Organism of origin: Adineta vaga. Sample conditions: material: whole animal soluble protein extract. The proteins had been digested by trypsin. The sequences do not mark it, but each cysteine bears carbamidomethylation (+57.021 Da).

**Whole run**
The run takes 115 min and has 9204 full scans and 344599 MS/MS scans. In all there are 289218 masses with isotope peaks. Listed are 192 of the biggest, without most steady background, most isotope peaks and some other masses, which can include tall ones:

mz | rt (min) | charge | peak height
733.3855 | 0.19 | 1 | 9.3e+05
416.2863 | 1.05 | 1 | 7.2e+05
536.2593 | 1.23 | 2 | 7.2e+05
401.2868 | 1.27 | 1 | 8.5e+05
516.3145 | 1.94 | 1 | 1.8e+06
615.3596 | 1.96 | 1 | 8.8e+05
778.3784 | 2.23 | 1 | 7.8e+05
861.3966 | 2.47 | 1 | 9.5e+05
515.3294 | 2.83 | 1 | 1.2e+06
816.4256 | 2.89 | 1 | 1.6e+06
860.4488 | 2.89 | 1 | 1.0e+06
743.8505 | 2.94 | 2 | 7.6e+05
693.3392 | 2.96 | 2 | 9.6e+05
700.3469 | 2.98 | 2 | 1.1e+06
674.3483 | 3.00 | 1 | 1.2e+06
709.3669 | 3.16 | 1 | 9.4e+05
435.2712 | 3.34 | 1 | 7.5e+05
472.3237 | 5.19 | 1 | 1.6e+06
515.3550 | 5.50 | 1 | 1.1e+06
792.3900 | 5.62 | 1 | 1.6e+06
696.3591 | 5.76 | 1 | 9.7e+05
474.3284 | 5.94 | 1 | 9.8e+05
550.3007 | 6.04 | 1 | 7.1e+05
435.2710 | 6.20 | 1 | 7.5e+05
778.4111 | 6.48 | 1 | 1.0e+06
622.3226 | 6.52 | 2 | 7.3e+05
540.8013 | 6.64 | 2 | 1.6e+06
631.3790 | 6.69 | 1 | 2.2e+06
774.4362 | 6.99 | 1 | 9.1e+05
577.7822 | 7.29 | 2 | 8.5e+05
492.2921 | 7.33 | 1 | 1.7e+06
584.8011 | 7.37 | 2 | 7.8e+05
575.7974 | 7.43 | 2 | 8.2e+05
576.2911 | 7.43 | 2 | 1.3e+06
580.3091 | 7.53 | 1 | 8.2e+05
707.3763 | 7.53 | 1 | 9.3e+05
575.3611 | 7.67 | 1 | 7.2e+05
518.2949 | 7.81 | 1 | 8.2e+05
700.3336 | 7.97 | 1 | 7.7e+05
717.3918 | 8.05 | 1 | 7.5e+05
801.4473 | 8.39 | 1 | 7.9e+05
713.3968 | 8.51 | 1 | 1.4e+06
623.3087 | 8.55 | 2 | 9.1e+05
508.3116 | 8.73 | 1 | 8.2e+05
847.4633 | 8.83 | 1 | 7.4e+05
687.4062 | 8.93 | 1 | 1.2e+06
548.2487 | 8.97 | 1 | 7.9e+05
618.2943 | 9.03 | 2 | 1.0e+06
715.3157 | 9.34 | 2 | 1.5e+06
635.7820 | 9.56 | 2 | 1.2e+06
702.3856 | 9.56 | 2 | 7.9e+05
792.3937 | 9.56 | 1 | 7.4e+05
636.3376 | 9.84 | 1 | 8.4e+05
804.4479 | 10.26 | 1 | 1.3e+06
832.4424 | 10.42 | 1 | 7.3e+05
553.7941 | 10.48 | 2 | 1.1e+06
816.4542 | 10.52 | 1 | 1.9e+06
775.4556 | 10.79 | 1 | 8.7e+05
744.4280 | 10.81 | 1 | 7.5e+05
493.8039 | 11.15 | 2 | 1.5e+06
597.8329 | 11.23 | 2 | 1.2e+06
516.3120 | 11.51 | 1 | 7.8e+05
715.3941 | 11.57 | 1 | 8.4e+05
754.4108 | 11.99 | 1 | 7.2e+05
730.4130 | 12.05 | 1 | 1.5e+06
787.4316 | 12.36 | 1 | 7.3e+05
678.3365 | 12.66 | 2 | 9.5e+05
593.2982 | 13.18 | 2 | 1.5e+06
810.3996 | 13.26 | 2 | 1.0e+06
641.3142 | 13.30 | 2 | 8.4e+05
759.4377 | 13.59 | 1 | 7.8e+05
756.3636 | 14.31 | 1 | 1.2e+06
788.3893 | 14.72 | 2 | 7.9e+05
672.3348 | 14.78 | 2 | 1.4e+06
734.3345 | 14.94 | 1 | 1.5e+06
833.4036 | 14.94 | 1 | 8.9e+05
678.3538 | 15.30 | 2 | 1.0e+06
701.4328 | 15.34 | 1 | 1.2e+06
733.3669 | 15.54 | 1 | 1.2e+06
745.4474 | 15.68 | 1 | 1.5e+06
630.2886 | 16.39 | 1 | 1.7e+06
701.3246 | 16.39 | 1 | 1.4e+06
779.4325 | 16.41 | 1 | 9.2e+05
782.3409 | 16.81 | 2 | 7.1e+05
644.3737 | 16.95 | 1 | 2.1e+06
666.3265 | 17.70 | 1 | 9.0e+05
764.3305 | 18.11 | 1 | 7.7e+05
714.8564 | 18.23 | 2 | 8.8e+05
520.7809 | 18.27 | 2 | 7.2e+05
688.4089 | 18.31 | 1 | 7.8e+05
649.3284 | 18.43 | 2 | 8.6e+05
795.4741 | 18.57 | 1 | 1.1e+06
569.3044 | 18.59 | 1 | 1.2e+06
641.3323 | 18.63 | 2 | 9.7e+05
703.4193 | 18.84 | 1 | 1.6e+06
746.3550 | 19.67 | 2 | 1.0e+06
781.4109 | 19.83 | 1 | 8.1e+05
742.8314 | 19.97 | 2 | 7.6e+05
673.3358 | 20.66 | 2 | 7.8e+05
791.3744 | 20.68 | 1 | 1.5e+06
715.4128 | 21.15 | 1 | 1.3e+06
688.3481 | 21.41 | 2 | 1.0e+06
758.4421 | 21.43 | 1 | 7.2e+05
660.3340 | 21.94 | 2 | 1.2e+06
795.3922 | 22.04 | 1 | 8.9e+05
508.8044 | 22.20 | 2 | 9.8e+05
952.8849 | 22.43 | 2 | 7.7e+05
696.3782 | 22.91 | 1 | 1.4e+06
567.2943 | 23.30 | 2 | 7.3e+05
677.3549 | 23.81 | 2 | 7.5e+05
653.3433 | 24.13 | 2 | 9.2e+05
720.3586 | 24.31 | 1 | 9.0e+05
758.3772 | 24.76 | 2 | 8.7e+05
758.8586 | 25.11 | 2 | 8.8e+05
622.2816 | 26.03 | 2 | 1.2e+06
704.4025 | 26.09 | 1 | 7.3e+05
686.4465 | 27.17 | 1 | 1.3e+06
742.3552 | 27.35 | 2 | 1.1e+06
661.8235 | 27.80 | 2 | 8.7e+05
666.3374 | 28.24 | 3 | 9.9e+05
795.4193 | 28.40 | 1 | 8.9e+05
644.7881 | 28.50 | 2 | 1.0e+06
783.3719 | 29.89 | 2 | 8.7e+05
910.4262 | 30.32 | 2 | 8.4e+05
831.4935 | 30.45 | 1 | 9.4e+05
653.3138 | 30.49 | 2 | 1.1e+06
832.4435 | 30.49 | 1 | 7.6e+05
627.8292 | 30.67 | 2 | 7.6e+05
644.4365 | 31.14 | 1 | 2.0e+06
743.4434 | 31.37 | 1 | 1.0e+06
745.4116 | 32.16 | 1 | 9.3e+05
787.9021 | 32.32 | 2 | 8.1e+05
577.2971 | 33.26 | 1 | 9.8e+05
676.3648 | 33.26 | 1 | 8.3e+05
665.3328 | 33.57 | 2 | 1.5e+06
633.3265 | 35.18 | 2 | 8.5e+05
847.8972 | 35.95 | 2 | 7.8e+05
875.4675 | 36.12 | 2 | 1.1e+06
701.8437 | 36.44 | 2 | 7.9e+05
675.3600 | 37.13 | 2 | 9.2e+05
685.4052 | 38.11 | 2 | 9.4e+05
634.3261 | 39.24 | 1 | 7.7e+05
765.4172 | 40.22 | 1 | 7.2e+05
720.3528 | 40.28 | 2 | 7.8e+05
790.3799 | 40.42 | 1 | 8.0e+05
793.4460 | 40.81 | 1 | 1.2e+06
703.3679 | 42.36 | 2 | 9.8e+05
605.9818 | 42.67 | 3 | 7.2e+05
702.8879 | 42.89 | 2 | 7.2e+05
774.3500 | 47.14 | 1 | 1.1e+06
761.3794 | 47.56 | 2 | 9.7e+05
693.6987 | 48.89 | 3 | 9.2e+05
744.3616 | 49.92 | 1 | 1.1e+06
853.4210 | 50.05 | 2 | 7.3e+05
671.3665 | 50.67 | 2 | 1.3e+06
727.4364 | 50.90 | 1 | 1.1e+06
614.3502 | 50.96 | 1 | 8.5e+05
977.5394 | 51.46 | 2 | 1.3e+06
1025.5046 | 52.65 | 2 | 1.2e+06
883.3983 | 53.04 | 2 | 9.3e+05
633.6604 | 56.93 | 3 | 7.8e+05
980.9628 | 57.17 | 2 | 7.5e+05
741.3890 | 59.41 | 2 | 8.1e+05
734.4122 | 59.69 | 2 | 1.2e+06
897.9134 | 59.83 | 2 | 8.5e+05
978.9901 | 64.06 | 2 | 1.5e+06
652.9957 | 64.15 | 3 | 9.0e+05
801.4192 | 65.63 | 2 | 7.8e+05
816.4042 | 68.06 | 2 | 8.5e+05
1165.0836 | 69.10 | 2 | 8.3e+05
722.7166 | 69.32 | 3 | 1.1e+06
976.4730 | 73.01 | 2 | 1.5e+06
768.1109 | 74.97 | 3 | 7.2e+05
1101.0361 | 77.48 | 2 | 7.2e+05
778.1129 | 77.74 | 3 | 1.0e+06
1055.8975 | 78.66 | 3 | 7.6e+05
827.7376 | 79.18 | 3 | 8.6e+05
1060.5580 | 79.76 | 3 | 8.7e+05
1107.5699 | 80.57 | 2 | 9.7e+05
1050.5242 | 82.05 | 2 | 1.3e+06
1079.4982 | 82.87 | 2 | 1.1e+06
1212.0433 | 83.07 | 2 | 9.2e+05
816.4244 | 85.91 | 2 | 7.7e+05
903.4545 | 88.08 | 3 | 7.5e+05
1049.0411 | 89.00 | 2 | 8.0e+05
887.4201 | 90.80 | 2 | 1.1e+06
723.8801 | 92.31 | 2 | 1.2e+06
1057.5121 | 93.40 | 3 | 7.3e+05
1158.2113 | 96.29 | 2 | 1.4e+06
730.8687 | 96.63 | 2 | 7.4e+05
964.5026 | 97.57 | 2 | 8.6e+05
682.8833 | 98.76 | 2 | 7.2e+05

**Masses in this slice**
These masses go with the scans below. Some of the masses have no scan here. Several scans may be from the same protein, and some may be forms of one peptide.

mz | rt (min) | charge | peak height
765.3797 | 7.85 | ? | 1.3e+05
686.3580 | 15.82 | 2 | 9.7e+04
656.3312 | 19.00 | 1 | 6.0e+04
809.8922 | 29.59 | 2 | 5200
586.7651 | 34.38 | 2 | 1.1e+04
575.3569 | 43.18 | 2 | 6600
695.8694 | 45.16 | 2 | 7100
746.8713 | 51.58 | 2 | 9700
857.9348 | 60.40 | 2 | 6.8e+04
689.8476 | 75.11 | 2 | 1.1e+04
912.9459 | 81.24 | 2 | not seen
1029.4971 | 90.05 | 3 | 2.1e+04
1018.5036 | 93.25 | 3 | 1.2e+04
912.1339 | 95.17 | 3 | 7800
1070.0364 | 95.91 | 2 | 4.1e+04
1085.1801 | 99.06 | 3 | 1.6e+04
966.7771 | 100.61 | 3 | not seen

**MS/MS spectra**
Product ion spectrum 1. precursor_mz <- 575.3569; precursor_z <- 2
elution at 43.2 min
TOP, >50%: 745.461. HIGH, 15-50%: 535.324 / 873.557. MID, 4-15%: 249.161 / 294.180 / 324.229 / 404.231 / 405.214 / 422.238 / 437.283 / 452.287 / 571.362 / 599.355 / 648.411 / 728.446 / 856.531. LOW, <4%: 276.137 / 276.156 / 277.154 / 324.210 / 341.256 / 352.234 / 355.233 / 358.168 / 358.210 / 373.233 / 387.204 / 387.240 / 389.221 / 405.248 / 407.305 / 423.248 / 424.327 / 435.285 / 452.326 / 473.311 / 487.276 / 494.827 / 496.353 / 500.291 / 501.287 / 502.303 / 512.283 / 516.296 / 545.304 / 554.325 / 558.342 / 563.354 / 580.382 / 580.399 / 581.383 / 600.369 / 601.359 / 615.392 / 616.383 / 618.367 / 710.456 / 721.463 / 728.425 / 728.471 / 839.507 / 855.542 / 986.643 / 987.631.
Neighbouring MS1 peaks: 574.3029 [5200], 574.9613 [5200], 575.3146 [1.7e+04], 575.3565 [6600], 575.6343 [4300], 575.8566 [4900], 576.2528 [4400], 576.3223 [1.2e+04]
Peptide: YLKPIIQFK (prob. 50%); YLKPLIQFK (prob. 50%)
Mass alone cannot separate the I and L versions.
Annotated peaks, assuming the first:
y6 745.461
y7 873.557
y4 535.324
int PIIQ 452.287
a2 249.161
int PIIQF 599.355
y3-NH3 405.214
y3 422.238
y7²⁺ 437.283
y5 648.411
b7 856.531
int PII 324.229
y3-H2O 404.231
y2 294.180
b2 277.154
b4 502.303
b6 728.471
b5 615.392
y6²⁺ 373.233
int IQF 389.221
int IIQ 355.233
b7-NH3 839.507
int LKPI 452.326
b3-H2O 387.240
y8 986.643
y6-NH3 728.425
b3 405.248
b6-H2O 710.456

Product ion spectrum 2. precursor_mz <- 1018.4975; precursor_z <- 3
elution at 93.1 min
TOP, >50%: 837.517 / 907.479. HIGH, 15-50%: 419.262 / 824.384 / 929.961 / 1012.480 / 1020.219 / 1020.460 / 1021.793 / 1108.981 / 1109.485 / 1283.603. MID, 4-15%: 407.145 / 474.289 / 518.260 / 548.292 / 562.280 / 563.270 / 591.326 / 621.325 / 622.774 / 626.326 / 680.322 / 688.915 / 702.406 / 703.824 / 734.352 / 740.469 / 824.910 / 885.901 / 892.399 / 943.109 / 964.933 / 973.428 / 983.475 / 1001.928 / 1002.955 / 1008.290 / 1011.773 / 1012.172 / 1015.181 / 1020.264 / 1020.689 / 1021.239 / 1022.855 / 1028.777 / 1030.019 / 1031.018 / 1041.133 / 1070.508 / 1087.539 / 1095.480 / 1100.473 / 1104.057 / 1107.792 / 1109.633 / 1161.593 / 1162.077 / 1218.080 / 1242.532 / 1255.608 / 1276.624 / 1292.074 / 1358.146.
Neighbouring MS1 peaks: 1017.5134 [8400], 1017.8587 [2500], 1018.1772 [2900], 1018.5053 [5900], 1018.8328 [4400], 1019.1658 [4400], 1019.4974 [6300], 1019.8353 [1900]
Peptide: LLNFMDDFNMPAKDEYGSQPPLELLR (prob. 60%)
Annotated peaks:
y7 837.517
b19²⁺ 13C 1109.485
y22²⁺ 1283.603
y7²⁺ 419.262
b19²⁺ 1108.981
b19-NH3²⁺ 1100.473
y6 740.469
y10 1109.633
y8-H2O²⁺ 474.289
b6 734.352
y21²⁺ 1218.080
y24³⁺ 943.109

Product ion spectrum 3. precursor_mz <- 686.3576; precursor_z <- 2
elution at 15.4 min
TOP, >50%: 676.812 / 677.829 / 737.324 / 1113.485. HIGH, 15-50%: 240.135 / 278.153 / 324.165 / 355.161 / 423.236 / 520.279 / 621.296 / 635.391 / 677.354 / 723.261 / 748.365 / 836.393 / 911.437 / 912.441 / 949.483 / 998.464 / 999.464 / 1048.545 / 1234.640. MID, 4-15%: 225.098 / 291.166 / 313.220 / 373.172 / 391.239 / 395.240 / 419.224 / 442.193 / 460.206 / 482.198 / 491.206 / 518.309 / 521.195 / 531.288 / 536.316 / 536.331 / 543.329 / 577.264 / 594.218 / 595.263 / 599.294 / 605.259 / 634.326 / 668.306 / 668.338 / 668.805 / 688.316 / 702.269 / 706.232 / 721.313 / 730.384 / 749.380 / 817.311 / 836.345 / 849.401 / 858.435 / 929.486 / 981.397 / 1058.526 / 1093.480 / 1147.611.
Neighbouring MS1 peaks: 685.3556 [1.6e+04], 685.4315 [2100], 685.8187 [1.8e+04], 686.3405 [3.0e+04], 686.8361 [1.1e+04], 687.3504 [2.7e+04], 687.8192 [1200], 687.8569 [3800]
Peptide: HSVVLVGCTQSGK (prob. 99%)
Annotated peaks:
y7 737.324
precursor-H2O²⁺ 677.354
y8 836.393
b4 423.236
y5 520.279
y9 949.483
b6 635.391
y10 1048.545
y12 1234.640
b3 324.165
b5-H2O 518.309
y11 1147.611
b2 225.098
a4 395.240
y3 291.166
b5 536.316
y4 419.224
Looks chimeric with: EKDSYNNEIMK (2+), giving y2 278.153, b3 373.172, y3 391.239, b4 460.206, y5 634.326, y6 748.365, y8 998.464, b9 1093.480, y9 1113.485

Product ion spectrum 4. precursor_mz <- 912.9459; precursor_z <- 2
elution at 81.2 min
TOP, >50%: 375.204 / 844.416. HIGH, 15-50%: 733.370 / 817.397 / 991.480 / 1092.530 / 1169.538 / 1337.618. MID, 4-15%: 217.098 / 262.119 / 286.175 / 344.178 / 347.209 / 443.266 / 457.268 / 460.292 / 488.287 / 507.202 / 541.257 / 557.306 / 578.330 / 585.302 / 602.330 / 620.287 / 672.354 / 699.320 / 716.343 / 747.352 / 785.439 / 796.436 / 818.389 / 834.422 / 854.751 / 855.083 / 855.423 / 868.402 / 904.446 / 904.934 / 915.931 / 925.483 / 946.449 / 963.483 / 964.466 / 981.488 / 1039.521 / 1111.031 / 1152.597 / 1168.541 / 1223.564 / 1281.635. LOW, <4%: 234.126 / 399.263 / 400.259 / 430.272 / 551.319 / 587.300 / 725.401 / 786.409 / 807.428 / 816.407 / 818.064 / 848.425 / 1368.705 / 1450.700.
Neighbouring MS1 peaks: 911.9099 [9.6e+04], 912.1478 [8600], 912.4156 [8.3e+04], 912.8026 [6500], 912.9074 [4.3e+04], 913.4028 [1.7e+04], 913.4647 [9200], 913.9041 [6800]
Peptide: FNLINMTFPSENEIR (prob. 99%)
Annotated peaks:
y7 844.416
b3 375.204
y9 1092.530
y8 991.480
b7-NH3 817.397
y11 1337.618
b6 733.370
b4 488.287
b2 262.119
b5-NH3 585.302
b6-NH3 716.343
b7 834.422
precursor-NH3²⁺ 904.446
y10 1223.564
b8 981.488
a4 460.292
b8-H2O 963.483
a3 347.209
b8-NH3 964.466
b5 602.330
y12 1450.700
b7-H2O 816.407
a2 234.126

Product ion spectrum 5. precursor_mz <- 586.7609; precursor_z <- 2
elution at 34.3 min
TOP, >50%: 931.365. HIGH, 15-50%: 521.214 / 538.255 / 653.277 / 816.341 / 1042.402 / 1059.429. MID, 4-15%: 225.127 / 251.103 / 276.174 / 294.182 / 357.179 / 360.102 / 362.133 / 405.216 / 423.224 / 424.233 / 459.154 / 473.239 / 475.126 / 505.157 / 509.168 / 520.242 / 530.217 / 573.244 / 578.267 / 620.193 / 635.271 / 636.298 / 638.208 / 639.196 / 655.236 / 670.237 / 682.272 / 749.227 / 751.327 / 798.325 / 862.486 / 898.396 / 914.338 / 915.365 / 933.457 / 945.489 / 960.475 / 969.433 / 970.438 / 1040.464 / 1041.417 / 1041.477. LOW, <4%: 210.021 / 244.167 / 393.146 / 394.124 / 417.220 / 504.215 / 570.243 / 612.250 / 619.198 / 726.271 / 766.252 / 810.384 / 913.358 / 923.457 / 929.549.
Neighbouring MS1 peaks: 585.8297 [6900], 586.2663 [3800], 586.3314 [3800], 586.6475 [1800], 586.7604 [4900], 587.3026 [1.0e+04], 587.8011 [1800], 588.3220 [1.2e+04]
Peptide: LQDYDDEFK (prob. 99%)
Annotated peaks:
y7 931.365
y8-NH3 1042.402
y6 816.341
y5 653.277
y8-H2O²⁺ 521.214
y8 1059.429
y4 538.255
y3 423.224
b4 520.242
y2 294.182
b3 357.179
y7-NH3 914.338
int DDE 360.102
y8²⁺ 530.217
b2-NH3 225.127
y3-H2O 405.216
b5 635.271
y8-H2O 1041.417
y6-H2O 798.325
int DYD 394.124
y7-H2O 913.358

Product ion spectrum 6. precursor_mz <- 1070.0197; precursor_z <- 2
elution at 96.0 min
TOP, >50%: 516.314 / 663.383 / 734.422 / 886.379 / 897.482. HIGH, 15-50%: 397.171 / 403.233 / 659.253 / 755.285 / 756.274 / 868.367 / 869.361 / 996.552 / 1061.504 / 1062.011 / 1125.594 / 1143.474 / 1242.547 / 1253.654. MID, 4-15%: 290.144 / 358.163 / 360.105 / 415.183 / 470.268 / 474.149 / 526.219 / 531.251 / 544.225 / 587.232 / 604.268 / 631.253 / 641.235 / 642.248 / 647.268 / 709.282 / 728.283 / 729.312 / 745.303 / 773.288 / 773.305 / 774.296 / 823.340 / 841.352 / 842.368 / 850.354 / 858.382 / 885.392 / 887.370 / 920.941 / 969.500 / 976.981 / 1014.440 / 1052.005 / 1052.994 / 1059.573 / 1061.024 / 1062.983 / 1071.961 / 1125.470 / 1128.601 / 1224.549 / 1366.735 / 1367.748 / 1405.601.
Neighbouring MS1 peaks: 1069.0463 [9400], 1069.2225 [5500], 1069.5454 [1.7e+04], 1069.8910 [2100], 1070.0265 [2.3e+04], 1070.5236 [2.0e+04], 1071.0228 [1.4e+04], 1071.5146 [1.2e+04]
Peptide: EGIDEDNIQEVYAFLLDR (prob. 99%)
Annotated peaks:
y7 897.482
y4 516.314
y6 734.422
b8 886.379
y5 663.383
y10 1253.654
y8 996.552
y9 1125.594
precursor-NH3²⁺ 13C 1062.011
b8-H2O 868.367
y3 403.233
b6 659.253
b7-H2O 755.285
b7-NH3 756.274
b11 1242.547
b4-H2O 397.171
precursor-NH3²⁺ 1061.504
b10 1143.474
b5-H2O 526.219
b9 1014.440
b5 544.225
int DED 360.105
a8 858.382
int DEDN 474.149
b6-H2O 641.235
b11-H2O 1224.549
b10-H2O 1125.470
b7 773.288
int IDE 358.163
b4 415.183
y16²⁺ 976.981
y11 13C 1367.748
a6 631.253
a7 745.303
y2 290.144
b12 1405.601
y11 1366.735

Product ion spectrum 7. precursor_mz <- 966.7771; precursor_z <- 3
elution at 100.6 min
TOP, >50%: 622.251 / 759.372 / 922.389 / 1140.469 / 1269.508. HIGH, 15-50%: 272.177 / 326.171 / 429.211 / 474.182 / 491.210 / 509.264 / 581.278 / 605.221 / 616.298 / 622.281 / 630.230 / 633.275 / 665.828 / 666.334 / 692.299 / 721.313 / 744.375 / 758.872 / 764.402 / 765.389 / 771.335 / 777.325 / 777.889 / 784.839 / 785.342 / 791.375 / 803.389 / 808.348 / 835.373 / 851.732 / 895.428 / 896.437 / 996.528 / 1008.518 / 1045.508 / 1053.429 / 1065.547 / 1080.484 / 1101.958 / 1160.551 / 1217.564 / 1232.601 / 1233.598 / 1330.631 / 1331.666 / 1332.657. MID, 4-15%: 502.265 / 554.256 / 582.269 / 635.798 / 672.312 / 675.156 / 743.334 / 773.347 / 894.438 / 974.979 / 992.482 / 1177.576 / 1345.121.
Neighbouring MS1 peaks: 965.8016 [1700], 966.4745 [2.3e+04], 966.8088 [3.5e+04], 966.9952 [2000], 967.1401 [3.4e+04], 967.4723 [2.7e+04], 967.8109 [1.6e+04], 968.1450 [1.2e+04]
Peptide: WILFDCPIDAVWIESMNSVMDDNK (prob. 99%)
Annotated peaks:
y10 1140.469
y5 622.251
y8 922.389
y11 1269.508
a2 272.177
int PID 326.171
y7 808.348
y4 491.210
y9 1053.429
y13²⁺ 13C 785.342
int WIE 429.211
b6 835.373
y13²⁺ 784.839
b9 1160.551
b11 1330.631
y6 721.313
b8 1045.508
y5-NH3 605.221
y4-NH3 474.182

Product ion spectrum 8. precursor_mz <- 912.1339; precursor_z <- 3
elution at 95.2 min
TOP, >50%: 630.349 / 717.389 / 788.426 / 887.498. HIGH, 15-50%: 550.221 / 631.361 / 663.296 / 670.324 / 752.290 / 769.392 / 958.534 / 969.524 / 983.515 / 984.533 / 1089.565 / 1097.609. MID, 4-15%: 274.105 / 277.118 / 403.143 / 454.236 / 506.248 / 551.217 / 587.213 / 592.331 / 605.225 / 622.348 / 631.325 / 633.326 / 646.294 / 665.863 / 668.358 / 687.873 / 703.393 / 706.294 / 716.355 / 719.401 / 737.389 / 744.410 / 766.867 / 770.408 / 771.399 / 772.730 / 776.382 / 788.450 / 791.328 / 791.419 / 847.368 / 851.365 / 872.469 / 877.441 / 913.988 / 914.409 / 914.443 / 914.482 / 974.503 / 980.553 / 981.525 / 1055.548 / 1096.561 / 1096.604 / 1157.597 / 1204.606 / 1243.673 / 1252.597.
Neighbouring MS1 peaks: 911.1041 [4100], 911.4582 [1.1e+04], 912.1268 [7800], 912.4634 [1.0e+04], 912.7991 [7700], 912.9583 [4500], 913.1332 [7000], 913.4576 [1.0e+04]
Peptide: IAMPEQVTLLFETGDMAVASPATVSR (prob. 99%)
Annotated peaks:
y8 788.426
y7 717.389
y6 630.349
y9 887.498
y10 958.534
b7 769.392
b9 983.515
b6 670.324
y11 1089.565
b10 1096.604
y8-H2O 770.408
int PEQVTL 668.358
int ETGD 403.143
b11 1243.673
int TGD 274.105
y19-H2O²⁺ 974.503
y8-NH3 771.399
y12 1204.606
y13²⁺ 631.325
int FE 277.118

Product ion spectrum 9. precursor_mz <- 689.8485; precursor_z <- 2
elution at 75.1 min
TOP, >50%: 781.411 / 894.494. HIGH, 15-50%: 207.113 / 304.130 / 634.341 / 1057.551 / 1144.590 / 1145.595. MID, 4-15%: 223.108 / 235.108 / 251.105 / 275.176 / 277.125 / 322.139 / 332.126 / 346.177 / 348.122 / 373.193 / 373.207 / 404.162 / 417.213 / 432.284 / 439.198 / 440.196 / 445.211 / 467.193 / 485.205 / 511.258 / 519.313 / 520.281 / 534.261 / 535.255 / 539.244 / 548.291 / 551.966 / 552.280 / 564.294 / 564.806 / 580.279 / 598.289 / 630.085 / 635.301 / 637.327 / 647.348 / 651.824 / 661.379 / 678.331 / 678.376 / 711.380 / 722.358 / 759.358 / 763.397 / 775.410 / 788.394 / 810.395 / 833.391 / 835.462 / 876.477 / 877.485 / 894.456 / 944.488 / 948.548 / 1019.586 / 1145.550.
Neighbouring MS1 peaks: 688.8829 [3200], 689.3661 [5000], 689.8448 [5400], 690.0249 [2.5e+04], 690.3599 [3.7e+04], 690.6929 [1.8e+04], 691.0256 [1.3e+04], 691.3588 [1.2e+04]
Peptide: SFSYLFDSLATK (prob. 99%)
Annotated peaks:
y7 781.411
y8 894.494
y10 13C 1145.595
y6 634.341
y9 1057.551
y10 1144.590
a2 207.113
b3-H2O 304.130
y5 519.313
b3 322.139
b4-H2O 467.193
b5-H2O 580.279
b4 485.205
y11-H2O²⁺ 637.327
y7-H2O 763.397
y4 432.284
b2 235.108
int FSYL 511.258
int SLAT 373.207
int SY-CO 223.108
b5 598.289
int SY 251.105
y10-NH3²⁺ 564.294
y8-H2O 876.477
y9-H2O²⁺ 520.281

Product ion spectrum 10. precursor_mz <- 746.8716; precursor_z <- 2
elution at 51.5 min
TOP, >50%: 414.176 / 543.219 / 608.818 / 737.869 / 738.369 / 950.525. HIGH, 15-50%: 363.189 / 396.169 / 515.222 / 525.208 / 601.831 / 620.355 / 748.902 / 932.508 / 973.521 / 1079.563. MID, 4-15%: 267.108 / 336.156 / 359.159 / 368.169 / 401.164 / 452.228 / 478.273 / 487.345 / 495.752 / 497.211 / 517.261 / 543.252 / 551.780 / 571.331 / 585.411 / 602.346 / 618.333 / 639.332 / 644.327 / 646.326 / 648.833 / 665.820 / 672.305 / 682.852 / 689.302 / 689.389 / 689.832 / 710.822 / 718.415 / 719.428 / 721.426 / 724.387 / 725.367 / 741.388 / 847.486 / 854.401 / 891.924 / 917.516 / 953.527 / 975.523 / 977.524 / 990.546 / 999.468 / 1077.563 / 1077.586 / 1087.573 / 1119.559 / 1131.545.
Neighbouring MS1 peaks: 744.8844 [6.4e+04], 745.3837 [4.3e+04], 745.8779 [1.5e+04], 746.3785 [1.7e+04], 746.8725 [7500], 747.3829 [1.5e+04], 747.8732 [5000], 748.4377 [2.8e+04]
Peptide: EFHEPLTYLTDK (prob. 90%)
Annotated peaks:
y8 950.525
precursor-NH3²⁺ 738.369
precursor-H2O²⁺ 737.869
b3 414.176
y10²⁺ 608.818
b4 543.219
y9 1079.563
b4-H2O 525.208
b3-H2O 396.169
y3 363.189
y8-H2O 932.508
a4 515.222
int PLTYLT 689.389
y5 639.332
b8-H2O 999.468
int HE 267.108
b7 854.401

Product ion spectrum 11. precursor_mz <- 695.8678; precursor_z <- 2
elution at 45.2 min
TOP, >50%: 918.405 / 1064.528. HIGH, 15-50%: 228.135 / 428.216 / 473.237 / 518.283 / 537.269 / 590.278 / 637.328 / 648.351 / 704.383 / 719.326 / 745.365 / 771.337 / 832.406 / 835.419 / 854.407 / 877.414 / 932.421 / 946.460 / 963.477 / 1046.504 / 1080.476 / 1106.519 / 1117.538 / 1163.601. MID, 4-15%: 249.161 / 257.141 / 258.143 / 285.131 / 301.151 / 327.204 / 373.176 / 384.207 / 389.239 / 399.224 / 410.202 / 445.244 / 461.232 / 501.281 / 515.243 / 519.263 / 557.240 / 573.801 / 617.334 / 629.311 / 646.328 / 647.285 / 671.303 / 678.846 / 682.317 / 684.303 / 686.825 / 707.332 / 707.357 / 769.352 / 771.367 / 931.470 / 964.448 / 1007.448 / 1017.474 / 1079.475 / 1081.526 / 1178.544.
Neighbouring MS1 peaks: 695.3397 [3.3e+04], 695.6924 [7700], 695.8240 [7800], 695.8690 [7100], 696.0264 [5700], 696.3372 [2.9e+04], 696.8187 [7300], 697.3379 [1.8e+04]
Peptide: VQVTQMSVELEK (prob. 99%)
Annotated peaks:
y9 1064.528
y10 1163.601
y7 835.419
y4 518.283
y8 963.477
b2 228.135
y6 704.383
y8-H2O²⁺ 473.237
y11-H2O²⁺ 637.328
y9-H2O 1046.504
y8-NH3 946.460
y3 389.239
b3 327.204
y11²⁺ 646.328
y2-H2O 258.143
Looks chimeric with: HFVMMPEAMAAR (2+), giving b4 515.243, y7 745.365, y9 1007.448, y10 1106.519

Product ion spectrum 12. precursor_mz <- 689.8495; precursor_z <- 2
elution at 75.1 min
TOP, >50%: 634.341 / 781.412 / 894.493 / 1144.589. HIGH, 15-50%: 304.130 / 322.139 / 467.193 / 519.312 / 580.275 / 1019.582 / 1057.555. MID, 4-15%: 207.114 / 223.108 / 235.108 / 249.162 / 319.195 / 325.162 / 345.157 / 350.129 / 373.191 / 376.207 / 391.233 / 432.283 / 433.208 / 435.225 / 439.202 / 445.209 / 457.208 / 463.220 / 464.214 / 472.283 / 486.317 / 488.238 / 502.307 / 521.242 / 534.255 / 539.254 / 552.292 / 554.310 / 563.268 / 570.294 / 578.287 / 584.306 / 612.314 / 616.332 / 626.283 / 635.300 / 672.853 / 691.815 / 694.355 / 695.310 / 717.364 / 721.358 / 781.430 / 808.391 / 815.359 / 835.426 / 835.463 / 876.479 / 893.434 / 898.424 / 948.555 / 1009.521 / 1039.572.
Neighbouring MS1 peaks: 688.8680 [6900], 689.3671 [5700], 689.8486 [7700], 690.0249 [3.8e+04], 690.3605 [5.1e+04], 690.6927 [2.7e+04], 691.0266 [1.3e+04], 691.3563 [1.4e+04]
The same precursor as scan 9 and at about the same time. Recurring here: scan 9's b3, y4, y5, y6, y7, y8, y9 and y10.
Peptide: SFSYLFDSLATK (prob. 99%)
Annotated peaks:
y7 781.412
y8 894.493
y6 634.341
y10 1144.589
y9 1057.555
b3 322.139
y5 519.312
b4-H2O 467.193
b3-H2O 304.130
b5-H2O 580.275
y4 432.283
a2 207.114
y3 319.195
b2 235.108
y6-H2O 616.332
int LFDS 463.220
int YLFD 539.254
y8-H2O 876.479

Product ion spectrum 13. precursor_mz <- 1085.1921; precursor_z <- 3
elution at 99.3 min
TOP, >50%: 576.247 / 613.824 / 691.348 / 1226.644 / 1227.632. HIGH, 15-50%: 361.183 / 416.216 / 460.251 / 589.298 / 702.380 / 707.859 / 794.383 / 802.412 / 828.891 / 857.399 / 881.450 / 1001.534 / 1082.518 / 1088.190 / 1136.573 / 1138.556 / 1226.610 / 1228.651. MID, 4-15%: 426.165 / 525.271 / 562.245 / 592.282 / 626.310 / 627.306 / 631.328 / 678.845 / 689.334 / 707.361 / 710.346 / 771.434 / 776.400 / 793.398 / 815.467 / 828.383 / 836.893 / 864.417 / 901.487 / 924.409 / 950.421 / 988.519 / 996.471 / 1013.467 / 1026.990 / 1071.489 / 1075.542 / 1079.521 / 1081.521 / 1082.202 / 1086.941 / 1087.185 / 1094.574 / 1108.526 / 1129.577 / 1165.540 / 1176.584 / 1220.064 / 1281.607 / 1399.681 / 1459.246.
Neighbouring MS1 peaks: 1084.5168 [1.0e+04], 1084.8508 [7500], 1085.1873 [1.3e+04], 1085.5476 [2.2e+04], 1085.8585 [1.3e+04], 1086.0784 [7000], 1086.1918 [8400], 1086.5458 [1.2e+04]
Peptide: MYPSLVNCTTIDLFADWPQDALLEVGER (prob. 90%)
Annotated peaks:
y11²⁺ 613.824
b6 691.348
y11 1226.644
y3 361.183
y4 460.251
y6 702.380
y5 589.298
y20-NH3²⁺ 1136.573
y9 1001.534
y7 815.467
int PQDAL 525.271
y15-H2O²⁺ 864.417
precursor-NH3³⁺ 1079.521
y10 1129.577
b5 592.282

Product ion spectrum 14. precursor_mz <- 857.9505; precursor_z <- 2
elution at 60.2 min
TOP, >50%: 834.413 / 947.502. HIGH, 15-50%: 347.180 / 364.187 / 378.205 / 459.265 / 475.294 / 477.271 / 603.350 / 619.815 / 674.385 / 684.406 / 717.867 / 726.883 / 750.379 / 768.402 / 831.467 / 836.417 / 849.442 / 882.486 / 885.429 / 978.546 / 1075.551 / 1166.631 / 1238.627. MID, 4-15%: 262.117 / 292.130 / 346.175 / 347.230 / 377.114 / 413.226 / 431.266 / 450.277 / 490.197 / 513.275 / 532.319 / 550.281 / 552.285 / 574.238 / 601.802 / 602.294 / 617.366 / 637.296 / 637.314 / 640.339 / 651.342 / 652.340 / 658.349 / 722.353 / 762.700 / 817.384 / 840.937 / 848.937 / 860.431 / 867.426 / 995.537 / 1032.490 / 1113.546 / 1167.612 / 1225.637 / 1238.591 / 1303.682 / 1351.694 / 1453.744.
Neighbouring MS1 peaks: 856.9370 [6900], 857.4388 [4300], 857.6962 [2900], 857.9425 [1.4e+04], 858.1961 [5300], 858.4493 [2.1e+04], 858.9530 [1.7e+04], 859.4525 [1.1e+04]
Peptide: VYTLYQLCAQQLSK (prob. 99%)
Annotated peaks:
y7 834.413
y8 947.502
y9 1075.551
y10 1238.627
b3 364.187
precursor-NH3²⁺ 849.442
y6 674.385
y4 475.294
b4 477.271
b4-H2O 459.265
y12²⁺ 726.883
y10²⁺ 619.815
int YTL 378.205
y5 603.350
b6 768.402
y12-H2O²⁺ 717.867
b6-H2O 750.379
y11 1351.694
y7-NH3 817.384
y3 347.230
b5 640.339
int YQ 292.130
precursor-H2O²⁺ 848.937
b3-H2O 346.175

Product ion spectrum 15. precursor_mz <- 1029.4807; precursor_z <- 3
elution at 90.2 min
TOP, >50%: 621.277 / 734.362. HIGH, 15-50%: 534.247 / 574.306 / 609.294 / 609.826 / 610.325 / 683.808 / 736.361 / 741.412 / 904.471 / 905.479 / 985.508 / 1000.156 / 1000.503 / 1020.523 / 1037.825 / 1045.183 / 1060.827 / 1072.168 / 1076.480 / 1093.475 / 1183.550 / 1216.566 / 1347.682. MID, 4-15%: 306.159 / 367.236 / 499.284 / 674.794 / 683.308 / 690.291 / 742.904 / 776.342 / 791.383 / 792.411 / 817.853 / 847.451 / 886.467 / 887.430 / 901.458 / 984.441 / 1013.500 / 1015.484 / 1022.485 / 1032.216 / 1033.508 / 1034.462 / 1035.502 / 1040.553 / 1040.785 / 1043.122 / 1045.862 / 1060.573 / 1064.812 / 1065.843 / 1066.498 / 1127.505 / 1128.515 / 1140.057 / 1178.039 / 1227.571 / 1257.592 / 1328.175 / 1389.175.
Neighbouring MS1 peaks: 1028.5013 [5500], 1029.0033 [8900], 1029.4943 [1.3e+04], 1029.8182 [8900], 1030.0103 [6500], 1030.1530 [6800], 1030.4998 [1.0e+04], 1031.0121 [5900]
Peptide: AISINELYGASDLSTGEWCDGILSNNMR (prob. 90%)
Annotated peaks:
y6 734.362
y5 621.277
b8 13C 905.479
b8 904.471
b6-H2O 610.325
y4 534.247
b13 1347.682
b12-H2O 1216.566
b7 741.412
y11²⁺ 13C 683.808
b8-H2O 886.467
y7 847.451
y13²⁺ 776.342
b5 499.284
y2 306.159
b4-H2O 367.236
y11²⁺ 683.308
y14-H2O²⁺ 817.853
y11-NH3²⁺ 674.794
y8-NH3 887.430
y17²⁺ 984.441

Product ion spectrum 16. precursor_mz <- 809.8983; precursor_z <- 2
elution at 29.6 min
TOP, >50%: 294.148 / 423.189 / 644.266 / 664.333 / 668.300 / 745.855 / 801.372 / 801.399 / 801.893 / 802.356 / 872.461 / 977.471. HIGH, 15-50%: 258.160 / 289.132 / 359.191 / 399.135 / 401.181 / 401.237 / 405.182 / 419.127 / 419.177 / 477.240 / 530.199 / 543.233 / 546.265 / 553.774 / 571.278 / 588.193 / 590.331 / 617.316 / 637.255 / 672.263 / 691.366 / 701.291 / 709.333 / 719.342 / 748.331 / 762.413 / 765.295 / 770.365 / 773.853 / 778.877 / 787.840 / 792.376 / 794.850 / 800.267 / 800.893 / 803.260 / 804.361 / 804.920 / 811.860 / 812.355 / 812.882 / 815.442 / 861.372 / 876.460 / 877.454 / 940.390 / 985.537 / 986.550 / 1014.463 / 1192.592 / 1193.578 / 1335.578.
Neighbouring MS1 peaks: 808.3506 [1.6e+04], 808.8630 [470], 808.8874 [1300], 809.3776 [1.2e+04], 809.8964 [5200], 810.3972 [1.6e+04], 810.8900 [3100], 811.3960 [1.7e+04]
Peptide: KCEESLGGLVNEQR (prob. 99%)
Annotated peaks:
y13²⁺ 745.855
precursor-H2O²⁺ 13C 801.399
y8 872.461
precursor-NH3²⁺ 801.372
y4 546.265
b7 804.361
precursor-H2O²⁺ 800.893
y7 815.442
b2 289.132
y9 985.537
b8 861.372
b4-NH3 530.199

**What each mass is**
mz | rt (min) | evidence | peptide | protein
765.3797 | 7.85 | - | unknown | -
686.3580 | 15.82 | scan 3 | HSVVLVGCTQSGK | AAA+ ATPase domain-containing protein (A0A815DJQ3)
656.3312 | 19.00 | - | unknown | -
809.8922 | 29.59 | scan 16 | KCEESLGGLVNEQR | AAA+ ATPase domain-containing protein (A0A815DJQ3)
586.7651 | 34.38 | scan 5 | LQDYDDEFK | AAA+ ATPase domain-containing protein (A0A815DJQ3)
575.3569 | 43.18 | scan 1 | YLKPIIQFK (I or L uncertain) | AAA+ ATPase domain-containing protein (A0A815DJQ3)
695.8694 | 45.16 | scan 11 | VQVTQMSVELEK | AAA+ ATPase domain-containing protein (A0A815DJQ3)
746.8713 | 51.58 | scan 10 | EFHEPLTYLTDK | AAA+ ATPase domain-containing protein (A0A815DJQ3)
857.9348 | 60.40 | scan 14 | VYTLYQLCAQQLSK | AAA+ ATPase domain-containing protein (A0A815DJQ3)
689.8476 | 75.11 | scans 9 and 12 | SFSYLFDSLATK | AAA+ ATPase domain-containing protein (A0A815DJQ3)
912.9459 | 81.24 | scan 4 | FNLINMTFPSENEIR | AAA+ ATPase domain-containing protein (A0A815DJQ3)
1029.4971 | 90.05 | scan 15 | AISINELYGASDLSTGEWCDGILSNNMR | AAA+ ATPase domain-containing protein (A0A815DJQ3)
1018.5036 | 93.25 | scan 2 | LLNFMDDFNMPAKDEYGSQPPLELLR (uncertain) | AAA+ ATPase domain-containing protein (A0A815DJQ3), if the peptide is right
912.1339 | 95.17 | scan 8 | IAMPEQVTLLFETGDMAVASPATVSR | AAA+ ATPase domain-containing protein (A0A815DJQ3)
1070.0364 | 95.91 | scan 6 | EGIDEDNIQEVYAFLLDR | AAA+ ATPase domain-containing protein (A0A815DJQ3)
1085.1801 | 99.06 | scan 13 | MYPSLVNCTTIDLFADWPQDALLEVGER | AAA+ ATPase domain-containing protein (A0A815DJQ3)
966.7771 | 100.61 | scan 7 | WILFDCPIDAVWIESMNSVMDDNK | AAA+ ATPase domain-containing protein (A0A815DJQ3)

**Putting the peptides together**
- Scans 1, 3, 4, 5, 6, 7, 8, 9, 10, 11, 12, 13, 14, 15 and 16: 14 peptides of AAA+ ATPase domain-containing protein (EDS130_LOCUS30510, A0A815DJQ3, Adineta ricciae). These scans cover residues 2290-2303, 2412-2424, 2460-2487, 2499-2522, 2532-2557, 2584-2604, 2622-2633, 2885-2899, 2910-2918, 3201-3218, 3242-3269, 3356-3367 and 3378-3391 of its 4776 residues. Scan 2 may belong here too.